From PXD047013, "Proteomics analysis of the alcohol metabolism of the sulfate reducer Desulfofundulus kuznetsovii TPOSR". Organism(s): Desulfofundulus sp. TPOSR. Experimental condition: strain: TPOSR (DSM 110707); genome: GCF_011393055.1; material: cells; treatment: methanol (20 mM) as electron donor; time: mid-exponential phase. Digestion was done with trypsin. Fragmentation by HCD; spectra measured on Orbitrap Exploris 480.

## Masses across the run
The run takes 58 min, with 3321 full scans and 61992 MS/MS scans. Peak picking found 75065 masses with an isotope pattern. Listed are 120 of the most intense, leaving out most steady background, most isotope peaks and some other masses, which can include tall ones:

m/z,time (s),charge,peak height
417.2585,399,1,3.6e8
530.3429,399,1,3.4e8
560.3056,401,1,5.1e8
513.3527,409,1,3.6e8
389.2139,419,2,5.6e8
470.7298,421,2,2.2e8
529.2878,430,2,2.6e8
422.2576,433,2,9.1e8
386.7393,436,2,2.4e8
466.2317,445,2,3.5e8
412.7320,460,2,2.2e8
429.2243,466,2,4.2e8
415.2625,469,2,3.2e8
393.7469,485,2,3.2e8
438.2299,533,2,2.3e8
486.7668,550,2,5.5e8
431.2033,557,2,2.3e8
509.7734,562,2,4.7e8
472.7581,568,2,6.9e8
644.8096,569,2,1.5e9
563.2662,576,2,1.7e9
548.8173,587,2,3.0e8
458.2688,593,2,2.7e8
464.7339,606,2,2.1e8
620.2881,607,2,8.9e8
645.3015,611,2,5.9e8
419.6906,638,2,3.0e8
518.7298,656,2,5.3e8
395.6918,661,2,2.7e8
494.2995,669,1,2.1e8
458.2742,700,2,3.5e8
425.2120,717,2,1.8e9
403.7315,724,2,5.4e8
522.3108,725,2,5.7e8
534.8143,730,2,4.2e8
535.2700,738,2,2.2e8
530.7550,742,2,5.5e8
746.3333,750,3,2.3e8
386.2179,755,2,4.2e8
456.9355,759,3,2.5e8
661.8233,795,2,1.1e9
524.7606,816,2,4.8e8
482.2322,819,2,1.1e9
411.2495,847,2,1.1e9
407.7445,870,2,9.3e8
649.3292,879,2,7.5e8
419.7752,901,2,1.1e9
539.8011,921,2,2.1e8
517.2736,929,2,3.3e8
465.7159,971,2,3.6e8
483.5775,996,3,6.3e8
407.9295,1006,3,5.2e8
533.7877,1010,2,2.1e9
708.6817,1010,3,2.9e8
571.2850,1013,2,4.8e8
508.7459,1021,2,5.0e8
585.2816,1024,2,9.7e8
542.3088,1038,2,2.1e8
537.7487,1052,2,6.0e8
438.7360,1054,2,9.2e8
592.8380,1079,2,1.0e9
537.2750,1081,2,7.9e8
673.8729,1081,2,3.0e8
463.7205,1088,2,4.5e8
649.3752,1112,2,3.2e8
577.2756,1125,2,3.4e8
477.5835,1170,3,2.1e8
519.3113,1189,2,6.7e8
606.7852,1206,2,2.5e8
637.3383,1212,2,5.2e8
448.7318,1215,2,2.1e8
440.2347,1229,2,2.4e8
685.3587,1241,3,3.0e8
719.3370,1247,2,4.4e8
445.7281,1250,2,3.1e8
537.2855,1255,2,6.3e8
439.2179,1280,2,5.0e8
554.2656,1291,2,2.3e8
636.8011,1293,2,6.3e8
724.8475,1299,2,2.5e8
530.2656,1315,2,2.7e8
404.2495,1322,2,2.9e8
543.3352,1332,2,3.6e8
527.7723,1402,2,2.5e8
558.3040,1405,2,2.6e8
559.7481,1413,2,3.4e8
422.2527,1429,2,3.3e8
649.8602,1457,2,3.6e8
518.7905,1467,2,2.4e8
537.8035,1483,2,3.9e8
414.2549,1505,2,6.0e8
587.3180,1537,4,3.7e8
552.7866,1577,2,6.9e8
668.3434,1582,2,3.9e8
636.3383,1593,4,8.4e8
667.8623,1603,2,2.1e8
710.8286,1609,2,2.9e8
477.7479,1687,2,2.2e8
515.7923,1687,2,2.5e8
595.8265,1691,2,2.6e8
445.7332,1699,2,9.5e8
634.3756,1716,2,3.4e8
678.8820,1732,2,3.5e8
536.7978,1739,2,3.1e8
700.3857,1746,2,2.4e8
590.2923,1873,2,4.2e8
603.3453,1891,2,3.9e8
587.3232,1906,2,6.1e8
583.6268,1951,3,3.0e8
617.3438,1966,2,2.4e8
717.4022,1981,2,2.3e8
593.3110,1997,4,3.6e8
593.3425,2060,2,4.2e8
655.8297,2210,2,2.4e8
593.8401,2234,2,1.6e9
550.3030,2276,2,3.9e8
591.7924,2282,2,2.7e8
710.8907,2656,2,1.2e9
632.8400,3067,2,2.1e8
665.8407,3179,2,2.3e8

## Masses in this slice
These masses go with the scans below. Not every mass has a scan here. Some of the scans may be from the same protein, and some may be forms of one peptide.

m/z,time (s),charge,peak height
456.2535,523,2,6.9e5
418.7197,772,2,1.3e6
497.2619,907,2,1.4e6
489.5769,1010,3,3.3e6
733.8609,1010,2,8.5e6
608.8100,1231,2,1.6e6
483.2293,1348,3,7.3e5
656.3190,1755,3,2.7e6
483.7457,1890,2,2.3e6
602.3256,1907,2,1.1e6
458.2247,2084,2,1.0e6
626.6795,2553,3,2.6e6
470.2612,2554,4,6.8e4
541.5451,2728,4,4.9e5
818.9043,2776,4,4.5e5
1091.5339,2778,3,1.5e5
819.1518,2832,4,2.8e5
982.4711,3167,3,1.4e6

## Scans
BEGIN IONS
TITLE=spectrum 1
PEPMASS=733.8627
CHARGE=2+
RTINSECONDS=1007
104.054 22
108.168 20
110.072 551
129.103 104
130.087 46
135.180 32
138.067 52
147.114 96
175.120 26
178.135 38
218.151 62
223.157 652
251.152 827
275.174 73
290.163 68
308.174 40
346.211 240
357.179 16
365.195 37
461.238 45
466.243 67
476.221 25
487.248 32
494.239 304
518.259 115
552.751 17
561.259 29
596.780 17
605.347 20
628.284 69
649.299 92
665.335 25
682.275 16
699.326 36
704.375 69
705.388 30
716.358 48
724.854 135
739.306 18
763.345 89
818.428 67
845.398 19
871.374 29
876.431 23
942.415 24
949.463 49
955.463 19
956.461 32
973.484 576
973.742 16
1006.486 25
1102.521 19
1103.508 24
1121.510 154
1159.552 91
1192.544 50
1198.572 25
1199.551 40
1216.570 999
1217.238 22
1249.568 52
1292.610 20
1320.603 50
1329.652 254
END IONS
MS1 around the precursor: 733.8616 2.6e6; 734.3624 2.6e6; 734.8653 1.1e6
Leading candidate: HLGGEPLNMGDAGAK, probability 0.99
Interpreted peaks: 104.05 -> immonium M, 110.07 -> immonium H, 129.10 -> y_1-H2O, 130.09 -> y_1-NH3, 147.11 -> y_1, 218.15 -> y_2, 223.16 -> a_2, 251.15 -> b_2, 275.17 -> y_3, 290.16 -> b_3-H2O, 308.17 -> b_3, 346.21 -> y_4, 357.18 -> int. LGGE, 365.20 -> b_4, 461.24 -> y_5, 466.24 -> a_5, 476.22 -> b_5-H2O, 487.25 -> y_10²⁺, 494.24 -> b_5, 518.26 -> y_6, 552.75 -> b_11-NH3²⁺, 561.26 -> b_11²⁺, 596.78 -> b_12²⁺, 628.28 -> int. PLNMGD, 649.30 -> y_7, 665.34 -> y_14²⁺, 704.38 -> b_7, 724.85 -> precursor-H2O²⁺, 763.35 -> y_8, 818.43 -> b_8, 876.43 -> y_9, 949.46 -> b_9, 955.46 -> y_10-H2O, 956.46 -> y_10-NH3, 973.48 -> y_10, 1006.49 -> b_10, 1102.52 -> y_11, 1103.51 -> b_11-H2O, 1121.51 -> b_11, 1159.55 -> y_12, 1192.54 -> b_12, 1198.57 -> y_13-H2O, 1199.55 -> y_13-NH3, 1216.57 -> y_13, 1249.57 -> b_13, 1292.61 -> a_14, 1320.60 -> b_14, 1329.65 -> y_14

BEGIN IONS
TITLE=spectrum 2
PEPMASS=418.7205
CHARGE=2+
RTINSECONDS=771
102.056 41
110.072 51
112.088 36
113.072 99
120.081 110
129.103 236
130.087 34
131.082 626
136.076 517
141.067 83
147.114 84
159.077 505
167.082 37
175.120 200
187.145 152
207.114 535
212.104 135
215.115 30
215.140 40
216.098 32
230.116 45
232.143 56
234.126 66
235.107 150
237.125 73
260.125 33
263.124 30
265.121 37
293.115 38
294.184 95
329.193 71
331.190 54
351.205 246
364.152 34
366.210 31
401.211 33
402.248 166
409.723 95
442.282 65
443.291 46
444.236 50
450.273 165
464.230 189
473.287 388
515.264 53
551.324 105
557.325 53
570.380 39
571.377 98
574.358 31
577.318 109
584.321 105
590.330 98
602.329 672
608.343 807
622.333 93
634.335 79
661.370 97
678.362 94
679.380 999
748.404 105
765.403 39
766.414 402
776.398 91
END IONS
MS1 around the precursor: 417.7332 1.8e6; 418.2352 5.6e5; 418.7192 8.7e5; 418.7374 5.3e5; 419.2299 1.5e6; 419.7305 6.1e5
Leading candidate: AYEAGLGR, probability 0.99
Interpreted peaks: 102.06 -> immonium E, 112.09 -> immonium R-NH3, 136.08 -> immonium Y, 175.12 -> y_1, 207.11 -> a_2, 215.12 -> y_2-NH3, 232.14 -> y_2, 235.11 -> b_2, 364.15 -> b_3, 402.25 -> y_4, 473.29 -> y_5, 584.32 -> y_6-H2O, 602.33 -> y_6

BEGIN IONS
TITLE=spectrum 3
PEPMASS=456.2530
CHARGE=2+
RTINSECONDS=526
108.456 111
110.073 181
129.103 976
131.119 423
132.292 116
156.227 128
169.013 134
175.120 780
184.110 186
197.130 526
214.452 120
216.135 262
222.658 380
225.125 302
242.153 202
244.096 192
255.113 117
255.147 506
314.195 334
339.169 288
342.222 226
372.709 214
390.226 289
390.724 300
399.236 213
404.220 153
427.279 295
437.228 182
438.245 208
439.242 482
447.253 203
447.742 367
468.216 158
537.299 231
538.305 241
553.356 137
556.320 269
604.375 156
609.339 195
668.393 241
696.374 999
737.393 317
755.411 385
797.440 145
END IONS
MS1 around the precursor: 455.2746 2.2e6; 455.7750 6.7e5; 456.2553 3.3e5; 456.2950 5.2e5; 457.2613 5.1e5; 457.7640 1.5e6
Leading candidate: no peptide assigned

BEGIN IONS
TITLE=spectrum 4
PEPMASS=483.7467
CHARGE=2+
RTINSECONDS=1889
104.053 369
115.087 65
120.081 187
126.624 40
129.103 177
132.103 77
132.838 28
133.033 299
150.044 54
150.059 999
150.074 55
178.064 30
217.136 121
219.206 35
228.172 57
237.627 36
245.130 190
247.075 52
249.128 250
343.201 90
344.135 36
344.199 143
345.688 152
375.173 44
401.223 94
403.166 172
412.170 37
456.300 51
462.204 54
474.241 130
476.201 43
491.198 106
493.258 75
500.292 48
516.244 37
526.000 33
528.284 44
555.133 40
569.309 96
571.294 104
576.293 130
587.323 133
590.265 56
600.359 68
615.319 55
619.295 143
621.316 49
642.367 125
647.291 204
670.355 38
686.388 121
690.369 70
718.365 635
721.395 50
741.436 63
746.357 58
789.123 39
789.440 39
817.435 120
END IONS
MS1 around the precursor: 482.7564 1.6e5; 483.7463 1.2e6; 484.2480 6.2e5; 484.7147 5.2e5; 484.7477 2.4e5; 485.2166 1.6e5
Leading candidate: VKDMPFVM, probability 0.99
Interpreted peaks: 104.05 -> immonium M, 120.08 -> immonium F, 150.06 -> y_1, 217.14 -> int. PF-CO, 228.17 -> b_2, 237.63 -> b_4²⁺, 245.13 -> int. PF, 247.08 -> int. DM, 249.13 -> y_2, 343.20 -> b_3, 344.20 -> int. PFV, 375.17 -> int. KDM, 474.24 -> b_4, 491.20 -> int. DMPF, 571.29 -> b_5, 690.37 -> a_6, 718.37 -> b_6, 789.44 -> a_7, 817.44 -> b_7

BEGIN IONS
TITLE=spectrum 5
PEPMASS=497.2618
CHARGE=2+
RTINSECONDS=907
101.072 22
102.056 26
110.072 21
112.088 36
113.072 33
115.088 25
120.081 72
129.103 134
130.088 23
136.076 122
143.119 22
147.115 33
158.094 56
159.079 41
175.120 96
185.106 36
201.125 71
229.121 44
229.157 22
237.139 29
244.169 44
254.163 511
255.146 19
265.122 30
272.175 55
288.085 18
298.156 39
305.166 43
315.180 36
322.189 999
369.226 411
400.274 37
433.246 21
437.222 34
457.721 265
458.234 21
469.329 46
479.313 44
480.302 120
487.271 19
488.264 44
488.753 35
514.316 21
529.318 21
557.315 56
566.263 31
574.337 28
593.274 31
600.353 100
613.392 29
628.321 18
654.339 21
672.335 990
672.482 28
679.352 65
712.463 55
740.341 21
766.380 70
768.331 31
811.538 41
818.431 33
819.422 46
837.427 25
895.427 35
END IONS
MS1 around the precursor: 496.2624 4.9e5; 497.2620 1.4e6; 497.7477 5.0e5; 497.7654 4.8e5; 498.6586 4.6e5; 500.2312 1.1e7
Leading candidate: GTRLEDFR, probability 0.99
Interpreted peaks: 102.06 -> immonium E, 112.09 -> immonium R-NH3, 120.08 -> immonium F, 158.09 -> y_1-NH3, 159.08 -> b_2, 175.12 -> y_1, 298.16 -> b_3-NH3, 305.17 -> y_2-NH3, 315.18 -> b_3, 322.19 -> y_2, 437.22 -> y_3, 488.26 -> precursor-H2O²⁺, 488.75 -> precursor-NH3²⁺, 529.32 -> a_5, 557.32 -> b_5, 566.26 -> y_4, 654.34 -> b_6-H2O, 672.34 -> b_6, 679.35 -> y_5, 818.43 -> y_6-NH3, 819.42 -> b_7

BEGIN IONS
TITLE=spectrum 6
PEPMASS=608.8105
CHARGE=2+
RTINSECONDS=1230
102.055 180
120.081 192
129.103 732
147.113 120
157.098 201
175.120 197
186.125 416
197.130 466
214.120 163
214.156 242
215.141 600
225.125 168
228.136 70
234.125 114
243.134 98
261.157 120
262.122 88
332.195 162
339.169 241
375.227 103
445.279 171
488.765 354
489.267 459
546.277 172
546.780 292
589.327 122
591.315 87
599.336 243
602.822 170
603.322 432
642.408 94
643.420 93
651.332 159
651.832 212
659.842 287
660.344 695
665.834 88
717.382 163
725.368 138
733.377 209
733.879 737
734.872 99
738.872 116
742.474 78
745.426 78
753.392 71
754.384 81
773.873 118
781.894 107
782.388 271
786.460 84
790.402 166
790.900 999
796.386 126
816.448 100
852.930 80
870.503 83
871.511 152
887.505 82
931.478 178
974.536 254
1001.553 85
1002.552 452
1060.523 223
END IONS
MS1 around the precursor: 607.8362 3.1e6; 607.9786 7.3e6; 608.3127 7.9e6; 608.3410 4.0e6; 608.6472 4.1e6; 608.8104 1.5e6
Leading candidate: GVEDVQDVVEK, probability 0.90
Interpreted peaks: 102.06 -> immonium E, 129.10 -> a_2, 147.11 -> y_1, 157.10 -> b_2, 375.23 -> y_3, 589.33 -> y_5, 717.38 -> y_6, 816.45 -> y_7, 931.48 -> y_8, 1060.52 -> y_9

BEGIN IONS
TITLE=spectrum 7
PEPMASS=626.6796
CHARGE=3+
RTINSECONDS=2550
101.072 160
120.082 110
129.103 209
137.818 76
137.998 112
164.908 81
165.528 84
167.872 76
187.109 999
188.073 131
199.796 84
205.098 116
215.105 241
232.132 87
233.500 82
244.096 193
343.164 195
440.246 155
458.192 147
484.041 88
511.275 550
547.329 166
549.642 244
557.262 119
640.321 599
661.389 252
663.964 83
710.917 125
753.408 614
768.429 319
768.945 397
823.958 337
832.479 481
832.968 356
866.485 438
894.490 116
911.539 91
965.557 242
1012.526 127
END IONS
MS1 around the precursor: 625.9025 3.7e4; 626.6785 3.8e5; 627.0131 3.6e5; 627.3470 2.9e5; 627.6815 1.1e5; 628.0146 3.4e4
Leading candidate: DVQDVVEKVLIEAGHAR, probability 0.99
Interpreted peaks: 101.07 -> immonium Q, 187.11 -> a_2, 215.11 -> b_2, 244.10 -> int. QD, 343.16 -> b_3, 440.25 -> y_4, 458.19 -> b_4, 511.28 -> y_5, 547.33 -> y_10²⁺, 557.26 -> b_5, 640.32 -> y_6, 661.39 -> y_12²⁺, 710.92 -> y_13²⁺, 753.41 -> y_7, 768.43 -> y_14²⁺, 823.96 -> y_15-NH3²⁺, 832.48 -> y_15²⁺, 866.49 -> y_8, 965.56 -> y_9, 1012.53 -> b_9

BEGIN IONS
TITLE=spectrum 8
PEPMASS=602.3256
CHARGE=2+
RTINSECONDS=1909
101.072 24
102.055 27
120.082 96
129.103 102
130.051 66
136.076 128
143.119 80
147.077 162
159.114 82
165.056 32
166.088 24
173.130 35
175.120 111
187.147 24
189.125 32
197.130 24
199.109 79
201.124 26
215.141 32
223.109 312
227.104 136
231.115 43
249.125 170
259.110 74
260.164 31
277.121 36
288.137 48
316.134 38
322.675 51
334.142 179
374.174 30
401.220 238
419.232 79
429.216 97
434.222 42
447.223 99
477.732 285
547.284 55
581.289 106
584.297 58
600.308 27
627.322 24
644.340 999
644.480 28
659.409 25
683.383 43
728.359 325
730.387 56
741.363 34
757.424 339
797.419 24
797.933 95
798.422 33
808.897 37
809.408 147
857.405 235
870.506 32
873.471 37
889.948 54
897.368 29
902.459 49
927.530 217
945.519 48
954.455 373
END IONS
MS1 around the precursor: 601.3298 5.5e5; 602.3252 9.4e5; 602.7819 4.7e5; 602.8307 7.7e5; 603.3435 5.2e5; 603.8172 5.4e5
Leading candidate: EFGIIPGVTDR, probability 0.99
Interpreted peaks: 102.06 -> a_1, 120.08 -> immonium F, 175.12 -> y_1, 249.13 -> a_2, 259.11 -> b_2-H2O, 277.12 -> b_2, 316.13 -> b_3-H2O, 322.68 -> y_6²⁺, 334.14 -> b_3, 374.17 -> y_3-NH3, 419.23 -> a_4, 429.22 -> b_4-H2O, 447.22 -> b_4, 547.28 -> y_5, 627.32 -> y_6-NH3, 644.34 -> y_6, 757.42 -> y_7, 870.51 -> y_8, 927.53 -> y_9

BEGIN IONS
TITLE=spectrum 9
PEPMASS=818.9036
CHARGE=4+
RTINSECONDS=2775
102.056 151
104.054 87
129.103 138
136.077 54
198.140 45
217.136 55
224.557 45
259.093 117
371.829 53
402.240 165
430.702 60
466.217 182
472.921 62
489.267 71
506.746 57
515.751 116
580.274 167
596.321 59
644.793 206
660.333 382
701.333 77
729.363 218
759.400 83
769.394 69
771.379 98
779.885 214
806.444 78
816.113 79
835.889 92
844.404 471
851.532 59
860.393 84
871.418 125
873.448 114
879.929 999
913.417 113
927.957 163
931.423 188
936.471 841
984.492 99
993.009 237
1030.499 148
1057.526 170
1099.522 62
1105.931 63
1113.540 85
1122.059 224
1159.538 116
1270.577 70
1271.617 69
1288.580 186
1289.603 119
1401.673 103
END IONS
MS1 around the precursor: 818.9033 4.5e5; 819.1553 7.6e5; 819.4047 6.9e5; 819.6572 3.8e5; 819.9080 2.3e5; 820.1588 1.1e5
Leading candidate: EAKGDLMDAVEEILAETNRENANVGNSPSAK, probability 0.99
Interpreted peaks: 102.06 -> a_1, 104.05 -> immonium M, 129.10 -> y_1-H2O, 259.09 -> int. EE, 402.24 -> y_4, 430.70 -> b_8²⁺, 466.22 -> b_9²⁺, 489.27 -> y_5, 506.75 -> b_10-H2O²⁺, 515.75 -> b_10²⁺, 580.27 -> b_11²⁺, 644.79 -> b_12²⁺, 660.33 -> y_7, 701.33 -> b_13²⁺, 729.36 -> y_14²⁺, 759.40 -> y_8, 771.38 -> y_15-NH3²⁺, 779.89 -> y_15²⁺, 835.89 -> y_16-NH3²⁺, 844.40 -> y_16²⁺, 860.39 -> b_8, 871.42 -> y_17-NH3²⁺, 873.45 -> y_9, 879.93 -> y_17²⁺, 913.42 -> b_9-H2O, 927.96 -> y_18-NH3²⁺, 931.42 -> b_9, 936.47 -> y_18²⁺, 984.49 -> y_19-NH3²⁺, 993.01 -> y_19²⁺, 1030.50 -> b_10, 1057.53 -> y_20²⁺, 1099.52 -> b_20-NH3²⁺, 1113.54 -> y_21-NH3²⁺, 1122.06 -> y_21²⁺, 1159.54 -> b_11, 1270.58 -> b_12-H2O, 1288.58 -> b_12, 1401.67 -> b_13

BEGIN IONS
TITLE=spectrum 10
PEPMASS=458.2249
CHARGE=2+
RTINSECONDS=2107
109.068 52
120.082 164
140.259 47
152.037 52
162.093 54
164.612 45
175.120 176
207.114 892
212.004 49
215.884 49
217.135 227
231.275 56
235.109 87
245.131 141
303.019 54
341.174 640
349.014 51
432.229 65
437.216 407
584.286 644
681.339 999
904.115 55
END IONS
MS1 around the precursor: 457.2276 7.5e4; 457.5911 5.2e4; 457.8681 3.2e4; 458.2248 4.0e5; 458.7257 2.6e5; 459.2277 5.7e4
Leading candidate: SFPFFDR, probability 0.95
Interpreted peaks: 120.08 -> immonium F, 175.12 -> y_1, 207.11 -> a_2, 217.14 -> int. FP-CO, 235.11 -> b_2, 245.13 -> int. FP, 341.17 -> y_5²⁺, 437.22 -> y_3, 584.29 -> y_4, 681.34 -> y_5

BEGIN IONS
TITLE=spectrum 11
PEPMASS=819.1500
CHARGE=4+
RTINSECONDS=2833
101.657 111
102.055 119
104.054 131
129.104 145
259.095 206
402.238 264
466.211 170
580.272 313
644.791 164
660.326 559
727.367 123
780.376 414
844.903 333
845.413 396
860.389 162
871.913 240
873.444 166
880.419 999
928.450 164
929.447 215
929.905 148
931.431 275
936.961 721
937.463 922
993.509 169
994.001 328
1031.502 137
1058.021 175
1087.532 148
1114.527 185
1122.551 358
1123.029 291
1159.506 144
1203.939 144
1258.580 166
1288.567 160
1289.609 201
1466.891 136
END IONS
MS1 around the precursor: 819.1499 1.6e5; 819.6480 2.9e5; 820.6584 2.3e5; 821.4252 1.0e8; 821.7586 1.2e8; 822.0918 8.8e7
Leading candidate: EAKGDLMDAVEEILAETN(deam)RENANVGNSPSAK, probability 0.45; or EAKGDLMDAVEEILAETNREN(deam)ANVGNSPSAK, probability 0.40; or another sequence or form, probability 0.15
Interpreted peaks (first sequence): 102.06 -> a_1, 104.05 -> immonium M, 129.10 -> y_1-H2O, 259.10 -> int. EE, 402.24 -> y_4, 466.21 -> b_9²⁺, 580.27 -> b_11²⁺, 644.79 -> b_12²⁺, 660.33 -> y_7, 780.38 -> y_15²⁺, 844.90 -> y_16²⁺, 860.39 -> b_8, 871.91 -> y_17-NH3²⁺, 873.44 -> y_9, 880.42 -> y_17²⁺, 928.45 -> y_18-NH3²⁺, 931.43 -> b_9, 936.96 -> y_18²⁺, 937.46 -> y_18²⁺ 13C, 993.51 -> y_19²⁺, 1058.02 -> y_20²⁺, 1122.55 -> y_21²⁺, 1288.57 -> b_12

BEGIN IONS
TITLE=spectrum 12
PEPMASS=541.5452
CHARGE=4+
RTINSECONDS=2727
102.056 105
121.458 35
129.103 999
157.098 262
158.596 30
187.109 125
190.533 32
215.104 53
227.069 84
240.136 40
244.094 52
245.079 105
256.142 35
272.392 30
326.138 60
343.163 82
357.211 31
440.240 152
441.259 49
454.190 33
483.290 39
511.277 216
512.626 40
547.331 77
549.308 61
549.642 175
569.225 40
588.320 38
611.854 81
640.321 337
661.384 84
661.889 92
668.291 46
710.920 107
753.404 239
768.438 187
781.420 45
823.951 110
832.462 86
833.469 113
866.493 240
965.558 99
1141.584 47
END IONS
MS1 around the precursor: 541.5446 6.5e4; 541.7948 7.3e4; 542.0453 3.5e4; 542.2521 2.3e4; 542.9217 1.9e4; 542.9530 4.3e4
Compared with scan 7, the neutral mass is about 285.13 Da heavier. Recurring here: scan 7's y_7, y_8, y_9, y_10²⁺, y_12²⁺, y_13²⁺, y_14²⁺ and y_15²⁺.
Leading candidate: GVEDVQDVVEKVLIEAGHAR, probability 0.99
Interpreted peaks: 102.06 -> immonium E, 129.10 -> a_2, 157.10 -> b_2, 187.11 -> int. DV-CO, 215.10 -> int. DV, 227.07 -> int. ED-H2O, 244.09 -> int. QD, 245.08 -> int. ED, 256.14 -> y_5²⁺, 343.16 -> int. DVQ, 440.24 -> y_4, 441.26 -> y_12³⁺, 483.29 -> y_9²⁺, 511.28 -> y_5, 512.63 -> y_14³⁺, 547.33 -> y_10²⁺, 611.85 -> y_11²⁺, 640.32 -> y_6, 661.38 -> y_12²⁺, 661.89 -> y_12²⁺ 13C, 710.92 -> y_13²⁺, 753.40 -> y_7, 768.44 -> y_14²⁺, 823.95 -> y_15-NH3²⁺, 832.46 -> y_15²⁺, 866.49 -> y_8, 965.56 -> y_9

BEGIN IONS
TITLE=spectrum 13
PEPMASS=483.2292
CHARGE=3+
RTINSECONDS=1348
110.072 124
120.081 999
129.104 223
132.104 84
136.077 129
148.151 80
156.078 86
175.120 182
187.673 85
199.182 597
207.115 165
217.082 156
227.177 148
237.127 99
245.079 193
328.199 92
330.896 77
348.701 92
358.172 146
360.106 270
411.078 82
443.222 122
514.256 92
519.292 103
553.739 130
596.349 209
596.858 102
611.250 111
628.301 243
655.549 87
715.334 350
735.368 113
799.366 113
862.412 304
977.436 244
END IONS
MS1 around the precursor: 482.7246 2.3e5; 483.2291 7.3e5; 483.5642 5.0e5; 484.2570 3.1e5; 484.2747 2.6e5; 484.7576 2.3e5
Leading candidate: LLDEDFSNAHMR, probability 0.99
Interpreted peaks: 110.07 -> immonium H, 120.08 -> immonium F, 175.12 -> y_1, 199.18 -> a_2, 217.08 -> int. DE-CO, 227.18 -> b_2, 245.08 -> int. DE, 358.17 -> y_6²⁺, 360.11 -> int. DED, 443.22 -> y_3, 514.26 -> y_4, 553.74 -> y_9²⁺, 611.25 -> y_10²⁺, 628.30 -> y_5, 715.33 -> y_6, 862.41 -> y_7, 977.44 -> y_8

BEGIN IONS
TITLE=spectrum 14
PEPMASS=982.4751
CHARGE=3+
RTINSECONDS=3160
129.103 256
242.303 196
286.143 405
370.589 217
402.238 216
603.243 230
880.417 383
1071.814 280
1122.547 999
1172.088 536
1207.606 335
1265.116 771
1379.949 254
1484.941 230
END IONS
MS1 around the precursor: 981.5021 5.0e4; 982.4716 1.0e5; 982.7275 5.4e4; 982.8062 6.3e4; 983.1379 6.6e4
Leading candidate: GDLMDAVEEILAETNRENAN(deam)VGNSPSAK, probability 0.25; or GDLMDAVEEILAETNREN(deam)ANVGNSPSAK, probability 0.20; or GDLMDAVEEILAETN(deam)RENANVGNSPSAK, probability 0.20; or GDLMDAVEEILAETNRENANVGN(deam)SPSAK, probability 0.20; or another sequence or form, probability 0.15
Interpreted peaks (first sequence): 129.10 -> y_1-H2O, 286.14 -> b_3, 402.24 -> y_4, 603.24 -> b_6, 880.42 -> y_17²⁺, 1122.55 -> y_21²⁺, 1172.09 -> y_22²⁺, 1207.61 -> y_23²⁺, 1265.12 -> y_24²⁺

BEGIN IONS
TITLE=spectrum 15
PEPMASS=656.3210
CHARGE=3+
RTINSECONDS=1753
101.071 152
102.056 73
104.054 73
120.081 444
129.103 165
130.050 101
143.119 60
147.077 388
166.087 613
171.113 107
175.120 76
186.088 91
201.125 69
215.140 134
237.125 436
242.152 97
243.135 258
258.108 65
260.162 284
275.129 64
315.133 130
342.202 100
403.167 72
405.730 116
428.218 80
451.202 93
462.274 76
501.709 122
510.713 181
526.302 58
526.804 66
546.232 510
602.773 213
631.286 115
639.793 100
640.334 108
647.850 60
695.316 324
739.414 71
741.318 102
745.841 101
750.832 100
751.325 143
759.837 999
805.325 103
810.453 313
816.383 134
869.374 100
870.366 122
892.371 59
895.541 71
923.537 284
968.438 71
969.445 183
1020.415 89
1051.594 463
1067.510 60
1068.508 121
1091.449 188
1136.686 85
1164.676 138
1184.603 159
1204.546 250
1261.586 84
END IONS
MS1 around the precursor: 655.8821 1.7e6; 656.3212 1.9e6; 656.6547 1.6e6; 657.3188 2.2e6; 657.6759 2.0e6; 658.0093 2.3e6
Leading candidate: HHGQSEESQALGQEIVAF, probability 0.45; or HHGQSEESQAIGQEIVAF, probability 0.45
Interpreted peaks (first sequence): 101.07 -> immonium Q, 102.06 -> immonium E, 120.08 -> immonium F, 143.12 -> int. LG-CO, 166.09 -> y_1, 171.11 -> int. LG, 186.09 -> int. GQ, 215.14 -> int. EI-CO, 237.13 -> y_2, 242.15 -> int. ALG, 243.14 -> int. EI, 258.11 -> int. QE, 275.13 -> b_2, 315.13 -> int. GQE, 342.20 -> int. EIV, 403.17 -> b_7²⁺, 428.22 -> int. LGQE, 501.71 -> b_9-H2O²⁺, 510.71 -> b_9²⁺, 546.23 -> b_10²⁺, 602.77 -> b_11²⁺, 631.29 -> b_12²⁺, 695.32 -> b_13²⁺, 750.83 -> b_14-H2O²⁺, 751.33 -> b_14-NH3²⁺, 759.84 -> b_14²⁺, 805.33 -> b_7, 816.38 -> b_15²⁺, 892.37 -> b_8, 1020.42 -> b_9, 1091.45 -> b_10, 1204.55 -> b_11

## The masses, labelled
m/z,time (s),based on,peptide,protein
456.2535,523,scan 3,not assigned,-
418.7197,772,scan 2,AYEAGLGR,Ribonucleoside-triphosphate reductase class III catalytic subunit (A0A1M6CET6)
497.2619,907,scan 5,GTRLEDFR,DUF3786 domain-containing protein (A0A1M6DKE7)
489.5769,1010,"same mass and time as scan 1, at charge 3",HLGGEPLNMGDAGAK,DUF3786 domain-containing protein (A0A1M6DKE7)
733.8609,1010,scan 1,HLGGEPLNMGDAGAK,DUF3786 domain-containing protein (A0A1M6DKE7)
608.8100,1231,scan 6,GVEDVQDVVEK,Ribonucleoside-triphosphate reductase class III catalytic subunit (A0A1M6CET6)
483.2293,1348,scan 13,LLDEDFSNAHMR,Ribonucleoside-triphosphate reductase class III catalytic subunit (A0A1M6CET6)
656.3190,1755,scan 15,HHGQSEESQALGQEIVAF (I or L uncertain),Ribonucleoside-triphosphate reductase class III catalytic subunit (A0A1M6CET6)
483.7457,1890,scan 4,VKDMPFVM,Ribonucleoside-triphosphate reductase class III catalytic subunit (A0A1M6CET6)
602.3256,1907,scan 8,EFGIIPGVTDR,Ribonucleoside-triphosphate reductase class III catalytic subunit (A0A1M6CET6)
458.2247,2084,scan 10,SFPFFDR,Ribonucleoside-triphosphate reductase class III catalytic subunit (A0A1M6CET6)
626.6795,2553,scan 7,DVQDVVEKVLIEAGHAR,Ribonucleoside-triphosphate reductase class III catalytic subunit (A0A1M6CET6)
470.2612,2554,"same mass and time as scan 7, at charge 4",DVQDVVEKVLIEAGHAR,Ribonucleoside-triphosphate reductase class III catalytic subunit (A0A1M6CET6)
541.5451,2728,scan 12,GVEDVQDVVEKVLIEAGHAR,Ribonucleoside-triphosphate reductase class III catalytic subunit (A0A1M6CET6)
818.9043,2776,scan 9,EAKGDLMDAVEEILAETNRENANVGNSPSAK,Ribonucleoside-triphosphate reductase class III catalytic subunit (A0A1M6CET6)
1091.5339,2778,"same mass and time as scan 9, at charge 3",EAKGDLMDAVEEILAETNRENANVGNSPSAK,Ribonucleoside-triphosphate reductase class III catalytic subunit (A0A1M6CET6)
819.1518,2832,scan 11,EAKGDLMDAVEEILAETN(deam)RENANVGNSPSAK (site uncertain),Ribonucleoside-triphosphate reductase class III catalytic subunit (A0A1M6CET6)
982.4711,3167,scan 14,GDLMDAVEEILAETNRENAN(deam)VGNSPSAK (site uncertain),Ribonucleoside-triphosphate reductase class III catalytic subunit (A0A1M6CET6)

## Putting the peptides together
- Scans 1 and 5: 2 peptides of DUF3786 domain-containing protein (SAMN02745219_00942, A0A1M6DKE7, Desulfofundulus thermosubterraneus). These scans cover residues 119-126 and 131-145 of its 215 residues.
- Scans 2, 4, 6, 7, 8, 9, 10, 11, 12, 13, 14 and 15: 11 peptides of Ribonucleoside-triphosphate reductase class III catalytic subunit (SAMN02745219_00654, A0A1M6CET6, Desulfofundulus thermosubterraneus). These scans cover residues 60-79, 96-126, 143-154, 220-226, 287-294, 426-433, 477-494 and 531-541 of its 672 residues.